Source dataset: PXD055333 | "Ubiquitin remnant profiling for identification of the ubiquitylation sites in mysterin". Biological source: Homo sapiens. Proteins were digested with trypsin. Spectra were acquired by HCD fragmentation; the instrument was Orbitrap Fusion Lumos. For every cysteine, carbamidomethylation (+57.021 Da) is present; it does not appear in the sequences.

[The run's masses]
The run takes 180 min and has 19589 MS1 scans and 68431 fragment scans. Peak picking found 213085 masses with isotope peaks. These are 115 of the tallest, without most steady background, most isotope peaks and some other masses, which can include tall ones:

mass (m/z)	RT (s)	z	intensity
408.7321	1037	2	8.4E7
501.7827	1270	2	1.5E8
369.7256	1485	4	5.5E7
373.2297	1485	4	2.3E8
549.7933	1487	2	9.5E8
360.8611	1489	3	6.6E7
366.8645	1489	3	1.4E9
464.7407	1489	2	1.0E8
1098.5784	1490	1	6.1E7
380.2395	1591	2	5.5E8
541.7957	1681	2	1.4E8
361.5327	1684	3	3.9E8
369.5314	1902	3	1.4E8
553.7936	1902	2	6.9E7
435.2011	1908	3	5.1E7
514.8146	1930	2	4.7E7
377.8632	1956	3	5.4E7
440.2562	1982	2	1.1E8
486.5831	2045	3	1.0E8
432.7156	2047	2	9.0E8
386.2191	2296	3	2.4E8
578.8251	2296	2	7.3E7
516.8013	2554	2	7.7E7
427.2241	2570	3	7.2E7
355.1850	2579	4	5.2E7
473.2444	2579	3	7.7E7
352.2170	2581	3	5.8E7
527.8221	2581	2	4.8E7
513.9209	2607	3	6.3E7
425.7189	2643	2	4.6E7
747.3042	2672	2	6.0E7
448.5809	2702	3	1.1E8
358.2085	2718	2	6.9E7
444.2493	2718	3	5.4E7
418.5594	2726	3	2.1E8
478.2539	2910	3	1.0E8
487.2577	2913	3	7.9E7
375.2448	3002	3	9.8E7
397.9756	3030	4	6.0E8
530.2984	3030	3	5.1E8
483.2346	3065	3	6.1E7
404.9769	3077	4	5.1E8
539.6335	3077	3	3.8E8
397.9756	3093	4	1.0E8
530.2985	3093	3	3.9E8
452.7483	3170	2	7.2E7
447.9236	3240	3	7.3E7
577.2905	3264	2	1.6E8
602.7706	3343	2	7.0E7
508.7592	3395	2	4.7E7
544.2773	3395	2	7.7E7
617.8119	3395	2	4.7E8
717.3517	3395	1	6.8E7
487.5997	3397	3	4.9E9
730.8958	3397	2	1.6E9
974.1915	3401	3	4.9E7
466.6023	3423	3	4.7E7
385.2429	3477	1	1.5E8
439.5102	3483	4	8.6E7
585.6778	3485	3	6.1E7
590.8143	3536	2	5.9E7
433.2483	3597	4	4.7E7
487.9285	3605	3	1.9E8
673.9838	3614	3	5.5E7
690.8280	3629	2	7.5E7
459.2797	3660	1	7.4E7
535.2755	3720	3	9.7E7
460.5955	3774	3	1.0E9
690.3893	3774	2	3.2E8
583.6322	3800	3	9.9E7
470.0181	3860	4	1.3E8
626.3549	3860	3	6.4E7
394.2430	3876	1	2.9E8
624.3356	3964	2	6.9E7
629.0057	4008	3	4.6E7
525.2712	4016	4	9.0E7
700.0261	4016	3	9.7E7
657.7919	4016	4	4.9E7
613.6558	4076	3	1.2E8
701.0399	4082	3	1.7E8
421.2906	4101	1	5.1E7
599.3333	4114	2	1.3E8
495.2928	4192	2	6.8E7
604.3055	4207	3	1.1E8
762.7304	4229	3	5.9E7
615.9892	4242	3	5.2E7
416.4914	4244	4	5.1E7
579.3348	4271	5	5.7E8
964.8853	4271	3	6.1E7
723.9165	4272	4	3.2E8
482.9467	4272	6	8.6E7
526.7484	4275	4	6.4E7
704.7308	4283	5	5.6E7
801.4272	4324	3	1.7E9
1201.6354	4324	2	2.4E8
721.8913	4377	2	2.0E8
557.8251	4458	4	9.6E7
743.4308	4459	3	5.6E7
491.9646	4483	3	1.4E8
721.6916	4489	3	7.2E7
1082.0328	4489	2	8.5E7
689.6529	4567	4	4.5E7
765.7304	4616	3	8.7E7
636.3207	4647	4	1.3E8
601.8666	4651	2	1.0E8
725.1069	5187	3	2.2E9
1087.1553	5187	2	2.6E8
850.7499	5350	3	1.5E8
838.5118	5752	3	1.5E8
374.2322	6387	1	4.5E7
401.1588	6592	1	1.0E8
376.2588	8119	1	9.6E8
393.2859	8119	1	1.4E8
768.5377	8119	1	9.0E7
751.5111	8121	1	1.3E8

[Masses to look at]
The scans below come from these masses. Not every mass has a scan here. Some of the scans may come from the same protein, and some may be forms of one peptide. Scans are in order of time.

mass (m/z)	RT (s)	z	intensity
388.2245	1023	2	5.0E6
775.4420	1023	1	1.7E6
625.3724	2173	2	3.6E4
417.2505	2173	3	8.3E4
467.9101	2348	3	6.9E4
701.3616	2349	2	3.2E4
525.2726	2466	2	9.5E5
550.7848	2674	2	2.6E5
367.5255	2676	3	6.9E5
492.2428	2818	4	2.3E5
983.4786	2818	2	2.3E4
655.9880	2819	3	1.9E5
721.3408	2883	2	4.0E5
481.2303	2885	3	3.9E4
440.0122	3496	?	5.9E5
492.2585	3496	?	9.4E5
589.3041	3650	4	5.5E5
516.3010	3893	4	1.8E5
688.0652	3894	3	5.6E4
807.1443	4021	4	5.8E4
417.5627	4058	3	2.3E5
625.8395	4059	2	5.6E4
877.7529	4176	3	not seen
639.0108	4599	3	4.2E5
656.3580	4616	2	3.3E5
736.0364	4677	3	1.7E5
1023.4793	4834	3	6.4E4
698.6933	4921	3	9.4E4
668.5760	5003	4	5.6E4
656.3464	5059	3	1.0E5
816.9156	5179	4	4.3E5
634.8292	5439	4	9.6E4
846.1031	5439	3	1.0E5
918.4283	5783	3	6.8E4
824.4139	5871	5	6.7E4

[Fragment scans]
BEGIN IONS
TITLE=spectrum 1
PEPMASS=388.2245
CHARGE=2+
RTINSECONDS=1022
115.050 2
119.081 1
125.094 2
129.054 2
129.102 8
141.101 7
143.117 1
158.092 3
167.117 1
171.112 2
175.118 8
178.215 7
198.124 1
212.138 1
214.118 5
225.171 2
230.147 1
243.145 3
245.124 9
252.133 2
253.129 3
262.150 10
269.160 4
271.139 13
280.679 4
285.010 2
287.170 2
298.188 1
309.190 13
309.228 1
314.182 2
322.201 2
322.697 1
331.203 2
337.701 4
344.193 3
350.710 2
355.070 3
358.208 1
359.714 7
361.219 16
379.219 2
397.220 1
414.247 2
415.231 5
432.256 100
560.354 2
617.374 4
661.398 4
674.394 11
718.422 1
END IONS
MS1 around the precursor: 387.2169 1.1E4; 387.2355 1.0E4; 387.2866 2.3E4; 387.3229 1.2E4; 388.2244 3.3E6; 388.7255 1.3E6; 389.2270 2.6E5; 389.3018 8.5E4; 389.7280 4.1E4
Plausible peptides: {"GGTKEKR": "90%"}
Source protein: Apoptosis inhibitor 5 (API5, Q9BZZ5)
Assignments: 115.05: b2 | 158.09: y1-NH3 | 175.12: y1 | 269.16: int. GTK-H2O | 280.68: y4++ | 287.17: int. GTK | 322.20: y5-H2O++ | 331.20: y5++ | 344.19: b4 | 350.71: y6-H2O++ | 359.71: y6++ | 379.22: precursor-H2O++ | 414.25: y3-H2O | 415.23: y3-NH3 | 432.26: y3 | 560.35: y4 | 661.40: y5 | 718.42: y6

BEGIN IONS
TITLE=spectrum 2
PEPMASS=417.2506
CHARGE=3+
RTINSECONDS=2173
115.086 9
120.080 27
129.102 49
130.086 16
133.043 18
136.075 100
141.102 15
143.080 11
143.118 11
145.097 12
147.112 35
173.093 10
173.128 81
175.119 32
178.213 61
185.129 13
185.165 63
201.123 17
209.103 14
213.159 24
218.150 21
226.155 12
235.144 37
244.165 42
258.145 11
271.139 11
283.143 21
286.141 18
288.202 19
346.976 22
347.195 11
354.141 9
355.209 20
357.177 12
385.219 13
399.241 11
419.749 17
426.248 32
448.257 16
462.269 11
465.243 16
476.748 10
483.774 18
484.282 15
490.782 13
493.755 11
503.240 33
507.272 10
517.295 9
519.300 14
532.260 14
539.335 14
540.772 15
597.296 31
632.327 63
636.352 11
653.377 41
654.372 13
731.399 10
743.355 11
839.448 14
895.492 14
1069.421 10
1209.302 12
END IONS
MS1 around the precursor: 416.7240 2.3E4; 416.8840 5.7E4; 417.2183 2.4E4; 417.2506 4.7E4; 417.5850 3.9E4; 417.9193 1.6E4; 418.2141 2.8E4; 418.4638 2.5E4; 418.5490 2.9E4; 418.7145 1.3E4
Plausible peptides: {"VLAAK[GG]NIAHAK": "99%"}
Source protein: Sodium/myo-inositol cotransporter (SLC5A3, P53794)
Assignments: 129.10: y1-H2O | 130.09: y1-NH3 | 147.11: y1 | 185.17: a2 | 201.12: y2-NH3 | 213.16: b2 | 218.15: y2 | 355.21: y3 | 385.22: int. AAK[GG] | 426.25: y4 | 448.26: y7++ | 483.77: y8++ | 519.30: y9++ | 539.34: y5 | 636.35: y6-NH3 | 653.38: y6

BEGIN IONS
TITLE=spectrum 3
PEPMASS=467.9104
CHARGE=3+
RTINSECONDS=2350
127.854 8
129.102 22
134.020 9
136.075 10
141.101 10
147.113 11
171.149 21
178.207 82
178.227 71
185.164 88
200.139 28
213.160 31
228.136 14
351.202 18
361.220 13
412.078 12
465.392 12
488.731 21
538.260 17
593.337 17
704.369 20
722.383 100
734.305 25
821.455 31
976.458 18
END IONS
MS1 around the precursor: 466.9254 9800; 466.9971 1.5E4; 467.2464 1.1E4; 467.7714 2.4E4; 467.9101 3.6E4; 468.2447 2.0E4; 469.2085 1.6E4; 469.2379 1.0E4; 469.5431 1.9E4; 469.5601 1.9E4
Plausible peptides: {"NLVVK[GG]ENCSPK": "98%"}
Source protein: Sodium/myo-inositol cotransporter (SLC5A3, P53794)
Assignments: 129.10: y1-H2O | 147.11: y1 | 200.14: a2 | 228.14: b2 | 488.73: y7++ | 538.26: y8++ | 734.31: y6 | 976.46: y7

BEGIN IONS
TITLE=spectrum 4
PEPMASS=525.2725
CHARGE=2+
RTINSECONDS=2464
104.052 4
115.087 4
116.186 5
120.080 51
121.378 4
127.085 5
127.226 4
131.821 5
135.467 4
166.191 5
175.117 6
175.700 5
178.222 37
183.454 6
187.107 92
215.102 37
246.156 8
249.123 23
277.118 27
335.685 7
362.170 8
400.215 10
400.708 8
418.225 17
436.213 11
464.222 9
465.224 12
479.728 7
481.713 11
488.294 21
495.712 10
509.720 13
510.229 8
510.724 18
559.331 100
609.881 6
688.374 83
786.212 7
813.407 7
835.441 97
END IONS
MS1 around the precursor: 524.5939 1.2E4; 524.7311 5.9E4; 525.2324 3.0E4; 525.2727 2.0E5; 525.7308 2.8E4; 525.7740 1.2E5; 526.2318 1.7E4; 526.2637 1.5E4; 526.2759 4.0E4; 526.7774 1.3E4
Plausible peptides: {"DVFEAK[GG]AR": "99%"}
Source protein: Inosine-5'-monophosphate dehydrogenase 2 (IMPDH2, P12268)
Assignments: 120.08: immonium F | 175.12: y1 | 187.11: a2 | 215.10: b2 | 246.16: y2 | 249.12: int. FE-CO | 277.12: int. FE | 335.69: y5-H2O++ | 362.17: b3 | 418.23: y6++ | 488.29: y3 | 559.33: y4 | 688.37: y5 | 835.44: y6

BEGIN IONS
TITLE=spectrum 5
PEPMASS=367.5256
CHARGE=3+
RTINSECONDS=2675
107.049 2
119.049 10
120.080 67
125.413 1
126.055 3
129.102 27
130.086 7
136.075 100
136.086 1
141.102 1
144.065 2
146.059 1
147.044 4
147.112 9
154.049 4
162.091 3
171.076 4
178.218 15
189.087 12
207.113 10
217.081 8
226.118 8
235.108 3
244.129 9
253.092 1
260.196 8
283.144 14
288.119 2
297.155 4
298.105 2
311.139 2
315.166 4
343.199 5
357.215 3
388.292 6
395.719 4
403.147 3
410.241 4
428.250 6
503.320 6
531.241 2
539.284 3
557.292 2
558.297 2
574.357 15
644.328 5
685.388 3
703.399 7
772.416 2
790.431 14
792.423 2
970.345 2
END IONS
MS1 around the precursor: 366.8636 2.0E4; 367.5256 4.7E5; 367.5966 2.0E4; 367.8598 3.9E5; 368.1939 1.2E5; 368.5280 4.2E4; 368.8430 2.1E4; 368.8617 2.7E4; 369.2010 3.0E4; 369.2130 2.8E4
Plausible peptides: {"YFSEADKIK": "99%"}
Source protein: Inosine-5'-monophosphate dehydrogenase 2 (IMPDH2, P12268)
Assignments: 120.08: immonium F | 129.10: y1-H2O | 130.09: y1-NH3 | 136.08: immonium Y | 147.11: y1 | 189.09: int. SE-CO | 207.11: int. FS-CO | 217.08: int. SE | 235.11: int. FS | 244.13: int. DK | 260.20: y2 | 283.14: a2 | 288.12: int. SEA | 311.14: b2 | 315.17: int. ADK | 343.20: y6-H2O++ | 357.22: int. DKI | 388.29: y3 | 395.72: y7++ | 403.15: int. SEAD | 428.25: int. ADKI | 503.32: y4 | 574.36: y5 | 685.39: y6-H2O | 703.40: y6 | 772.42: y7-H2O | 790.43: y7

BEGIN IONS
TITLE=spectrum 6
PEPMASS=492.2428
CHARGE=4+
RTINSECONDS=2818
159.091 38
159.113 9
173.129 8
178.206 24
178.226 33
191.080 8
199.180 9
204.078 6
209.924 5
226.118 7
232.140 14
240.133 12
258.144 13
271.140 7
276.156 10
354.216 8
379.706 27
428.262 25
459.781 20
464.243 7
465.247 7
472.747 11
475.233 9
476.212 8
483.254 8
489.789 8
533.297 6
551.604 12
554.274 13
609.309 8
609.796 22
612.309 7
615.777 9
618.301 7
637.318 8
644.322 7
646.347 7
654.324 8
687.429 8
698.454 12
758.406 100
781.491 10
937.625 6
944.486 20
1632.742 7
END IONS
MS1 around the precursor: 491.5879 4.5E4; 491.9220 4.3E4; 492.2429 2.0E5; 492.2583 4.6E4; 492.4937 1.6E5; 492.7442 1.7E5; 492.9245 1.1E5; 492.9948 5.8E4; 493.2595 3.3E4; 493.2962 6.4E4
Plausible peptides: {"GSLK[GG]CAQYWPQKEEK": "99%"}
Source protein: Tyrosine-protein phosphatase non-receptor type 1 (PTPN1, P18031)
Assignments: 159.09: immonium W | 226.12: int. PQ | 240.13: b3-H2O | 258.14: b3 | 276.16: y2 | 354.22: int. PQK | 379.71: y6++ | 472.75: y7++ | 483.25: b4-NH3 | 533.30: y4 | 554.27: y8++ | 609.31: y9-H2O++ | 609.80: y9-NH3++ | 618.30: y9++ | 644.32: y5-NH3 | 758.41: y6 | 944.49: y7

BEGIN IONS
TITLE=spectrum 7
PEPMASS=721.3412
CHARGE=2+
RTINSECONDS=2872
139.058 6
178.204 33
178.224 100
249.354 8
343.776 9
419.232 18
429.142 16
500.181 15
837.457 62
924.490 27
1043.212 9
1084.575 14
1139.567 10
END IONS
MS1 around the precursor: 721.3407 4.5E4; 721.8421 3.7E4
Plausible peptides: {"[Acetyl]-MEGSASPPEK[GG]PR": "90%"}
Source protein: Proton-coupled folate transporter (SLC46A1, Q96NT5)
Assignments: 419.23: y6++ | 429.14: b4-H2O | 500.18: b5-H2O | 837.46: y6 | 924.49: y7 | 1139.57: y10

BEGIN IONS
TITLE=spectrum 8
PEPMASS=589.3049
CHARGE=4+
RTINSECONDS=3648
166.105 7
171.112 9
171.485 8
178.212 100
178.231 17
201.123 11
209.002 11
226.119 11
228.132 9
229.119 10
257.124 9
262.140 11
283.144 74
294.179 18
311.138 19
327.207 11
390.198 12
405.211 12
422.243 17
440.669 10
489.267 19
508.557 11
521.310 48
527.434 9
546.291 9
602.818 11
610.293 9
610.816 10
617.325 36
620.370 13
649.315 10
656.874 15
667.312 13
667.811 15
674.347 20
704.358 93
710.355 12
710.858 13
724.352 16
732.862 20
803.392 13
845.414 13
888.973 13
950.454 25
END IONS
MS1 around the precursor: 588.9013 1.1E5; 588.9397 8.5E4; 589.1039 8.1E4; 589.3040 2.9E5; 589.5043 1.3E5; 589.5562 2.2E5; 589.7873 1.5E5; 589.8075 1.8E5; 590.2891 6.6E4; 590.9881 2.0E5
Plausible peptides: {"YFSEADK[GG]IKVAQGVSGAVQDK": "50%", "YFSEADKIK[GG]VAQGVSGAVQDK": "40%"}
Source protein: Inosine-5'-monophosphate dehydrogenase 2 (IMPDH2, P12268)
Assignments (first sequence): 228.13: int. GAV | 257.12: int. AQG | 262.14: y2 | 283.14: a2 | 311.14: b2 | 390.20: y3 | 489.27: y4 | 617.33: y6 | 704.36: y7

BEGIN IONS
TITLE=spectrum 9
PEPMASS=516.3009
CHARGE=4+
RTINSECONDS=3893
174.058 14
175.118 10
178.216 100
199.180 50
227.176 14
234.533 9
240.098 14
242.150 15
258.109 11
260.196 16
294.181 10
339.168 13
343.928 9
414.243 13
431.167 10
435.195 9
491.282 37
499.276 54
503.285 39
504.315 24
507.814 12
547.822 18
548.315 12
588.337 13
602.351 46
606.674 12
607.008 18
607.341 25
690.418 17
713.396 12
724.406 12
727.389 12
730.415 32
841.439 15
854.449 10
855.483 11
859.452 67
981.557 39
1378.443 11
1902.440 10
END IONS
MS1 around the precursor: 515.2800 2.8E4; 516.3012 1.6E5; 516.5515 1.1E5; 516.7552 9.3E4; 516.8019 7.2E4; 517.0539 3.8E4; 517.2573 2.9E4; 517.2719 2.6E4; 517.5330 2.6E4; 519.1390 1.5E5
Plausible peptides: {"LLQSGGAK[GG]VLPGHSVPLFK": "90%"}
Source protein: DNA topoisomerase 2-binding protein 1 (TOPBP1, Q92547)
Assignments: 199.18: a2 | 227.18: b2 | 294.18: y2 | 414.24: y7++ | 491.28: y9++ | 504.32: y4 | 547.82: y10++ | 690.42: y6 | 730.42: b14++ | 981.56: y9

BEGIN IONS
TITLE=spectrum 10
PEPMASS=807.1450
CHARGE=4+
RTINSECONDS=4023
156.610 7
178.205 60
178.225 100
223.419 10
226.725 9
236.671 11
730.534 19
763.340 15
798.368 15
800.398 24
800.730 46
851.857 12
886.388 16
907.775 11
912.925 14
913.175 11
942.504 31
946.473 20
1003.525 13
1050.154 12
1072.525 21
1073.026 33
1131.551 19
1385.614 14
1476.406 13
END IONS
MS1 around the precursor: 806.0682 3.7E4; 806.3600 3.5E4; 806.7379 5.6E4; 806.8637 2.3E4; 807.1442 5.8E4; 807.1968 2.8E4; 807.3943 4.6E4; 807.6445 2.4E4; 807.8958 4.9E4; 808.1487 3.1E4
Plausible peptides: {"ETEQINGNPVPDENGHIPGWVPVEK[GG]NNK": "45%", "ETEQINGNPVPDENGHIPGWVPVEKNNK[GG]": "10%"}
Source protein: RNA ligase 1 (RLIG1, Q8N999), if the peptide is right
Assignments (first sequence): 886.39: b8 | 942.50: y7 | 1072.53: y18++ | 1073.03: y18++ 13C

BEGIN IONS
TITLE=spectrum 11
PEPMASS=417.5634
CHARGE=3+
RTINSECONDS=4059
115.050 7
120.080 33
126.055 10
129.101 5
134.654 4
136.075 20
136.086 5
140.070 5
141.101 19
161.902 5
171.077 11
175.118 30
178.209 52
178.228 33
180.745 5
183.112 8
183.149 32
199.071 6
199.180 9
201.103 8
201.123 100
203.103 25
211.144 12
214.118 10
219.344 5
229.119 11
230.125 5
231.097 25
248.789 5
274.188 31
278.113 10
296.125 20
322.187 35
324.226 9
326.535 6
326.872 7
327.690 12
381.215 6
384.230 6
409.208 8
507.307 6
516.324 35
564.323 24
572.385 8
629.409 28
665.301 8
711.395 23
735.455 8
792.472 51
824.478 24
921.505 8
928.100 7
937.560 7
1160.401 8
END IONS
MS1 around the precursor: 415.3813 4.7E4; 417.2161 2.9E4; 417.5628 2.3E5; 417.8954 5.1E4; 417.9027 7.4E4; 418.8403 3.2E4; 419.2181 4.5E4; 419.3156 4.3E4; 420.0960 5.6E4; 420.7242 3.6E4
Plausible peptides: {"DLTEYLK[GG]VR": "99%"}
Source protein: Sister chromatid cohesion protein PDS5 homolog B (PDS5B, Q9NTI5) (or a close relative)
Assignments: 136.08: immonium Y | 175.12: y1 | 201.12: a2 | 229.12: b2 | 274.19: y2 | 516.32: y3 | 629.41: y4 | 792.47: y5 | 921.51: y6

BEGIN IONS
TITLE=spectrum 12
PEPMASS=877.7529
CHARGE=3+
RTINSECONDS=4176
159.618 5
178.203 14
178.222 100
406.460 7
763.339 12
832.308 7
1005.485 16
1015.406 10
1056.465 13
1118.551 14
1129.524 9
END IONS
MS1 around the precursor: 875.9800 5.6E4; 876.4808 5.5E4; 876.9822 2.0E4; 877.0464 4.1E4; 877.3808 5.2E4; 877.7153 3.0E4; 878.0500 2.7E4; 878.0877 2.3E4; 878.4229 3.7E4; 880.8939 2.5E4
Plausible peptides: {"LHQEDNDYINASLIK[GG]MEEAQR": "90%"}
Source protein: Tyrosine-protein phosphatase non-receptor type 1 (PTPN1, P18031)
Assignments: 763.34: y6 | 1005.49: y7 | 1015.41: b8 | 1118.55: y8 | 1129.52: b18++

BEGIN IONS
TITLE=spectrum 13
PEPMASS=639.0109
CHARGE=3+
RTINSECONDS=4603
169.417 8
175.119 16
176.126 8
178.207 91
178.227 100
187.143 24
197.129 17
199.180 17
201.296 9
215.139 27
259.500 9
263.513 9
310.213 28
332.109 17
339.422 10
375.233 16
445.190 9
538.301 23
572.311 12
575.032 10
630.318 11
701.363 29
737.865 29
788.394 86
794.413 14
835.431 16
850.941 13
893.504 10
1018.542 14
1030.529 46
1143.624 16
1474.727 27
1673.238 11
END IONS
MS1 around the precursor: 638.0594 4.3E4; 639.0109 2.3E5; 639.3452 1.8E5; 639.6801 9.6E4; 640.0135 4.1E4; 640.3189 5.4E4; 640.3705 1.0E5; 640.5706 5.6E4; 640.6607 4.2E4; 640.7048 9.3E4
Plausible peptides: {"LTLISEDIK[GG]SYYTVR": "99%"}
Source protein: Tyrosine-protein phosphatase non-receptor type 1 (PTPN1, P18031)
Assignments: 175.12: y1 | 187.14: a2 | 197.13: b2-H2O | 215.14: b2 | 310.21: b3-H2O | 332.11: int. SED | 375.23: y3 | 445.19: int. ISED | 538.30: y4 | 572.31: y8++ | 701.36: y5 | 737.87: y11++ | 788.39: y6 | 794.41: y12++ | 850.94: y13++ | 1030.53: y7 | 1143.62: y8 | 1474.73: y11

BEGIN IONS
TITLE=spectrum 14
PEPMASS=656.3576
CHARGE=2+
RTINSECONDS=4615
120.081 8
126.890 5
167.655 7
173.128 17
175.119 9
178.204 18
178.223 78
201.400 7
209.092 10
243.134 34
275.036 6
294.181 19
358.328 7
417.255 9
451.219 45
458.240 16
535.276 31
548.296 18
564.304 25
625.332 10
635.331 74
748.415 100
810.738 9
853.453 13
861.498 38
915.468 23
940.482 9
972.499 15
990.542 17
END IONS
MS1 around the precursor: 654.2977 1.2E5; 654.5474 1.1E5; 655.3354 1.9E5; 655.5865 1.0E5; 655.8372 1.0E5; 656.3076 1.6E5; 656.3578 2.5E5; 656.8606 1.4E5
Plausible peptides: {"[Gln->pyro-Glu]-QPIELLSMK[GG]R": "99%"}
Source protein: Pre-mRNA-splicing factor SPF27 (BCAS2, O75934)
Assignments: 175.12: y1 | 209.09: b2 | 243.13: int. IE | 294.18: a3 | 417.26: y2 | 451.22: b4 | 548.30: y3 | 564.30: b5 | 635.33: y4 | 748.42: y5 | 861.50: y6 | 990.54: y7

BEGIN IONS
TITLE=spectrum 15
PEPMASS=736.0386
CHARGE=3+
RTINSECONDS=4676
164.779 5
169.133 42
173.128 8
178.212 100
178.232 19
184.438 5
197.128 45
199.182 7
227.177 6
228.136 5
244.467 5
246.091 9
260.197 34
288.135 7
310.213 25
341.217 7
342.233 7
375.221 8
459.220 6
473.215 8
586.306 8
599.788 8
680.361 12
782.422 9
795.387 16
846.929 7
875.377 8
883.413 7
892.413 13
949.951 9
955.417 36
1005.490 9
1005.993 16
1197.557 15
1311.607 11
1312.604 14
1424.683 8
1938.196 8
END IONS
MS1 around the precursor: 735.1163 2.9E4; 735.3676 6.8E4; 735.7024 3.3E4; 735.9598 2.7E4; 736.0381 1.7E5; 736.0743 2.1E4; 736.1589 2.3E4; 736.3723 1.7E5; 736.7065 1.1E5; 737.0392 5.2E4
Plausible peptides: {"PVIINMNLNK[GG]CDSAFDIK": "99%"}
Source protein: RNA ligase 1 (RLIG1, Q8N999)
Assignments: 169.13: a2 | 197.13: b2 | 199.18: int. II-CO | 227.18: int. II | 228.14: int. IN | 246.09: int. NM | 260.20: y2 | 310.21: b3 | 341.22: int. IIN | 375.22: y3 | 473.22: int. INMN | 680.36: y6 | 782.42: b7 | 795.39: y7 | 883.41: y14-H2O++ | 892.41: y14++ | 955.42: y8 | 1005.49: y16++ | 1005.99: y16++ 13C | 1197.56: y9 | 1311.61: y10 | 1312.60: y10 13C | 1424.68: y11

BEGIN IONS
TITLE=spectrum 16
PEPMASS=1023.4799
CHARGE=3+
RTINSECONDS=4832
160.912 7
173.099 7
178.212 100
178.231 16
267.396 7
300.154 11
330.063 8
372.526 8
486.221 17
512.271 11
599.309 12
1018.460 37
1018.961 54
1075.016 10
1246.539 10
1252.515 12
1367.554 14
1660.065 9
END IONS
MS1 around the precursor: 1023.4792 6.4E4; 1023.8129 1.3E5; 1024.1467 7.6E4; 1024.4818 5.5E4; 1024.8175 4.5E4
Plausible peptides: {"ALDADIYSAIPTEK[GG]VDGTCCYVTTYK": "90%"}
Source protein: RNA ligase 1 (RLIG1, Q8N999)
Assignments: 300.15: b3 | 486.22: b5 | 512.27: y4 | 599.31: b6 | 1018.46: y16++ | 1018.96: y16++ 13C | 1075.02: y17++ | 1252.52: y10 | 1367.55: y11

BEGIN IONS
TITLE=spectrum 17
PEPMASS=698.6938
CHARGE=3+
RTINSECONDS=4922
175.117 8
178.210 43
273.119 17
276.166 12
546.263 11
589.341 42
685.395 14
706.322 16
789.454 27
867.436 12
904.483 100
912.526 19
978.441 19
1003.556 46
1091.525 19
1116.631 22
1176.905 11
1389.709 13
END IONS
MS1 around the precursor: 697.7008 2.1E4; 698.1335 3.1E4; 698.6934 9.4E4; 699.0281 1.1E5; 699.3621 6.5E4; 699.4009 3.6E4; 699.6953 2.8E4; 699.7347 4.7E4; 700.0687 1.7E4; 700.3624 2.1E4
Plausible peptides: {"LCDFGISGQLVDSIAK[GG]TR": "90%"}
Source protein: Dual specificity mitogen-activated protein kinase kinase 4 (MAP2K4, P45985)
Assignments: 175.12: y1 | 273.12: int. SGQ | 276.17: y2 | 589.34: y4 | 685.40: y5-NH3 | 706.32: b6 | 789.45: y6 | 904.48: y7 | 978.44: b9 | 1003.56: y8 | 1091.53: b10 | 1116.63: y9

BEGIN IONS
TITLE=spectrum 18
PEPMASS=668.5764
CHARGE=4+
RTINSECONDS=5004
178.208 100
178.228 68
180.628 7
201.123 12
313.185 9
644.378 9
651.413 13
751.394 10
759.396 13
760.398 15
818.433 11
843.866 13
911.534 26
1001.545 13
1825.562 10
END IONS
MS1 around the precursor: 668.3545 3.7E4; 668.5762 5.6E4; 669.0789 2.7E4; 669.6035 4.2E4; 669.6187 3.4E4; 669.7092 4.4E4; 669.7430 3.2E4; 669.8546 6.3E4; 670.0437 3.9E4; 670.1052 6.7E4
Plausible peptides: {"ISPEQHWDFTAEDLK[GG]DLGEIGR isolated at M+1": "60%"}
Source protein: Dual specificity mitogen-activated protein kinase kinase 4 (MAP2K4, P45985), if the peptide is right
Assignments: 201.12: b2 | 644.38: y6 | 759.40: y7 | 760.40: y7 13C | 1001.55: y8

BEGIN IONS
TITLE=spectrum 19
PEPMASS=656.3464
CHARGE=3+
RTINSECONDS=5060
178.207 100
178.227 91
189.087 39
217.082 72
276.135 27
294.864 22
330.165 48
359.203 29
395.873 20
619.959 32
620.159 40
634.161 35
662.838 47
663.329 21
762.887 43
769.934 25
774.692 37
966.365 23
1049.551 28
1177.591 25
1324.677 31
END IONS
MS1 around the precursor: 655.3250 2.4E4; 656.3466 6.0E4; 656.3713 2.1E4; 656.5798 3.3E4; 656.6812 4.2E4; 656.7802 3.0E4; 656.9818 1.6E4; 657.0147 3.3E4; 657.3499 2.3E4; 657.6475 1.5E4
Plausible peptides: {"SELISIFQEAKQFGQK[GG]": "75%", "SELISIFQEAK[GG]QFGQK": "15%"}
Source protein: Armadillo repeat-containing X-linked protein 5 (ARMCX5, Q6P1M9)
Assignments (first sequence): 189.09: a2 | 217.08: b2 | 330.17: b3 | 662.84: y10++ | 762.89: y12++ | 1049.55: y8 | 1177.59: y9 | 1324.68: y10

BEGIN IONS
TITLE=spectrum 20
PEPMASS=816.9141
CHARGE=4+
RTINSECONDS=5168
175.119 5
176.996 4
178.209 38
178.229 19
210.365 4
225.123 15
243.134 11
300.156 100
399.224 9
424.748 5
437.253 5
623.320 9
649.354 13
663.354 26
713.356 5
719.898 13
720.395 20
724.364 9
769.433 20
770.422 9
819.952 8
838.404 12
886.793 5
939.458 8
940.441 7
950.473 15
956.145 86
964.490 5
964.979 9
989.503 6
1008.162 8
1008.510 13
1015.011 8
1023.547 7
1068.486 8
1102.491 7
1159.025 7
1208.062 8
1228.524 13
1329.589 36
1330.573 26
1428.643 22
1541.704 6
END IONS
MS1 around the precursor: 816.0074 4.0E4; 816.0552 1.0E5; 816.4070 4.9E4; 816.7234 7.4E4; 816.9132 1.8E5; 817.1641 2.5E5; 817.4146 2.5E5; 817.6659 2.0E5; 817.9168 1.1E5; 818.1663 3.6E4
Plausible peptides: {"[Acetyl]-SIGVPIK[GG]VLHEAEGHIVTCETNTGEVYR": "99%"}
Source protein: Small nuclear ribonucleoprotein Sm D3 (SNRPD3, P62318)
Assignments: 175.12: y1 | 225.12: b2-H2O | 243.13: b2 | 300.16: b3 | 399.22: b4 | 437.25: y3 | 623.32: y5 | 724.36: y6 | 838.40: y7 | 939.46: y8 | 956.15: y24+++ | 1008.16: y26+++ | 1068.49: y9 | 1228.52: y10 | 1329.59: y11 | 1428.64: y12

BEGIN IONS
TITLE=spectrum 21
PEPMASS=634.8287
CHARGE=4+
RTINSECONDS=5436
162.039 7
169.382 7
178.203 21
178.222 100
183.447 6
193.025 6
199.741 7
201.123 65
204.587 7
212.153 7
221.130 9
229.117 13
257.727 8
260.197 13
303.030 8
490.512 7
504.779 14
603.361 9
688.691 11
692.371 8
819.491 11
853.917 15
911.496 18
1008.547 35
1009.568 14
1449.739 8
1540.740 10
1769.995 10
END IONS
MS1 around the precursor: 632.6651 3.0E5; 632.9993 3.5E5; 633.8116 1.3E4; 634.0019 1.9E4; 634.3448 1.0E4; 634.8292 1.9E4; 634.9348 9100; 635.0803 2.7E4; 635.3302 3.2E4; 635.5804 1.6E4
Plausible peptides: {"DIFVK[GG]LTTMAMYPHVTQADLK": "90%"}
Source protein: Mitochondrial Rho GTPase 1 (RHOT1, Q8IXI2)
Assignments: 201.12: a2 | 229.12: b2 | 260.20: y2 | 504.78: y9++ | 853.92: y15++ | 911.50: y8 | 1008.55: y9

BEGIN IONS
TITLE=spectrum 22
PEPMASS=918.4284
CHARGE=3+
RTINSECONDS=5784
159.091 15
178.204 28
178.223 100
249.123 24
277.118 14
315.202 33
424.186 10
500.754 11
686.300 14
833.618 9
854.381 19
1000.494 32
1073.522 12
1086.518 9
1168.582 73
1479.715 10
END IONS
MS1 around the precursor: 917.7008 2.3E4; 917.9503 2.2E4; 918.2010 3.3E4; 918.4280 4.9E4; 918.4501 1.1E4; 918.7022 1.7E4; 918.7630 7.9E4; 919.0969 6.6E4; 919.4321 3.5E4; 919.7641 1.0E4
Plausible peptides: {"EFFWNVEEDFK[GG]PAPECWIPAK": "90%"}
Source protein: RNA ligase 1 (RLIG1, Q8N999)
Assignments: 159.09: immonium W | 249.12: a2 | 277.12: b2 | 315.20: y3 | 424.19: b3 | 500.75: y8++ | 686.30: int. PECWI | 1000.49: y8 | 1168.58: y10

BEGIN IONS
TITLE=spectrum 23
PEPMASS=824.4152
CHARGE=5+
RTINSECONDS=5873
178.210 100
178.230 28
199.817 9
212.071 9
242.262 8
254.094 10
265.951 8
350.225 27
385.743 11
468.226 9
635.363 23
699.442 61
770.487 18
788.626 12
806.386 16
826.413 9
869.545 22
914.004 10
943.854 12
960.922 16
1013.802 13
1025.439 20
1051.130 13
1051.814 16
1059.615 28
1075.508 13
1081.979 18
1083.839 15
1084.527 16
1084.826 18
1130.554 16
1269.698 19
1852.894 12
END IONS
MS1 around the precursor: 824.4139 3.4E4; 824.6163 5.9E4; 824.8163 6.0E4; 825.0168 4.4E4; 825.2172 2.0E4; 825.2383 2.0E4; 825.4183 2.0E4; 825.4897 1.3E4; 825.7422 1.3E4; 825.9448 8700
Plausible peptides: {"DIDFLKEEEHDCFLEEIMTK[GG]REDLVVAPAGITLK": "60%"}
Source protein: Inosine-5'-monophosphate dehydrogenase 2 (IMPDH2, P12268), if the peptide is right
Assignments: 350.23: y7++ | 385.74: y8++ | 699.44: y7 | 770.49: y8 | 869.55: y9 | 960.92: b15++ | 1025.44: b16++ | 1081.98: b17++ | 1083.84: b25+++

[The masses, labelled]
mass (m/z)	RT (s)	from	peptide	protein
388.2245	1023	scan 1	GGTKEKR	API5
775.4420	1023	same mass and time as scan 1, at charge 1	GGTKEKR	API5
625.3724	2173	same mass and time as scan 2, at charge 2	VLAAK[GG]NIAHAK	SLC5A3
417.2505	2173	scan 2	VLAAK[GG]NIAHAK	SLC5A3
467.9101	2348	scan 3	NLVVK[GG]ENCSPK	SLC5A3
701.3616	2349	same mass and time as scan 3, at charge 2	NLVVK[GG]ENCSPK	SLC5A3
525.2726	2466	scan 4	DVFEAK[GG]AR	IMPDH2
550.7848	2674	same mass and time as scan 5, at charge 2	YFSEADKIK	IMPDH2
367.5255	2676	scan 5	YFSEADKIK	IMPDH2
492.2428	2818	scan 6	GSLK[GG]CAQYWPQKEEK	PTPN1
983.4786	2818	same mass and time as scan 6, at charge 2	GSLK[GG]CAQYWPQKEEK	PTPN1
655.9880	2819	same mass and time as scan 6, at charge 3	GSLK[GG]CAQYWPQKEEK	PTPN1
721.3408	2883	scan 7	[Acetyl]-MEGSASPPEK[GG]PR	SLC46A1
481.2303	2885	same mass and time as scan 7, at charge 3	[Acetyl]-MEGSASPPEK[GG]PR	SLC46A1
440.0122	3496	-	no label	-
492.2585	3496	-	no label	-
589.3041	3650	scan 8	YFSEADK[GG]IKVAQGVSGAVQDK (site uncertain)	IMPDH2
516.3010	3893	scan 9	LLQSGGAK[GG]VLPGHSVPLFK	TOPBP1
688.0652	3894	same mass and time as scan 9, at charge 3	LLQSGGAK[GG]VLPGHSVPLFK	TOPBP1
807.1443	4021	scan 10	ETEQINGNPVPDENGHIPGWVPVEK[GG]NNK (only a guess)	RLIG1, if the peptide is right
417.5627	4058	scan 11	DLTEYLK[GG]VR	PDS5B (or a close relative)
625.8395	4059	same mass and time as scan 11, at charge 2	DLTEYLK[GG]VR	PDS5B (or a close relative)
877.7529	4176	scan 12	LHQEDNDYINASLIK[GG]MEEAQR	PTPN1
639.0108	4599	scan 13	LTLISEDIK[GG]SYYTVR	PTPN1
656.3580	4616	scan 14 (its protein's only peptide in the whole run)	[Gln->pyro-Glu]-QPIELLSMK[GG]R	BCAS2 (rests on one peptide)
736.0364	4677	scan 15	PVIINMNLNK[GG]CDSAFDIK	RLIG1
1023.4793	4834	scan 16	ALDADIYSAIPTEK[GG]VDGTCCYVTTYK	RLIG1
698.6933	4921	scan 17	LCDFGISGQLVDSIAK[GG]TR	MAP2K4
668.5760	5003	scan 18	ISPEQHWDFTAEDLK[GG]DLGEIGR isolated at M+1 (uncertain)	MAP2K4, if the peptide is right
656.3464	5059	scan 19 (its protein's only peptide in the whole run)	SELISIFQEAKQFGQK[GG] (site uncertain)	ARMCX5 (rests on one peptide)
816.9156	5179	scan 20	[Acetyl]-SIGVPIK[GG]VLHEAEGHIVTCETNTGEVYR	SNRPD3
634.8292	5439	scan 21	DIFVK[GG]LTTMAMYPHVTQADLK	RHOT1
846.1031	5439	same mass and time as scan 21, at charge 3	DIFVK[GG]LTTMAMYPHVTQADLK	RHOT1
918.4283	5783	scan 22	EFFWNVEEDFK[GG]PAPECWIPAK	RLIG1
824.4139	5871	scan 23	DIDFLKEEEHDCFLEEIMTK[GG]REDLVVAPAGITLK (uncertain)	IMPDH2, if the peptide is right

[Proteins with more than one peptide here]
- Scans 2 and 3: 2 peptides of Sodium/myo-inositol cotransporter (SLC5A3, P53794). These scans cover residues 286-296 and 551-561 of its 718 residues.
- Scans 4, 5 and 8: 3 peptides of Inosine-5'-monophosphate dehydrogenase 2 (IMPDH2, P12268). These scans cover residues 129-136 and 430-450 of its 514 residues. Scan 23 may belong here too.
- Scans 6, 12 and 13: 3 peptides of Tyrosine-protein phosphatase non-receptor type 1 (PTPN1, P18031). These scans cover residues 59-79, 117-131 and 142-156 of its 435 residues.
- Scans 15, 16 and 22: 3 peptides of RNA ligase 1 (RLIG1, Q8N999). These scans cover residues 44-69, 102-122 and 284-301 of its 325 residues. Scan 10 may belong here too.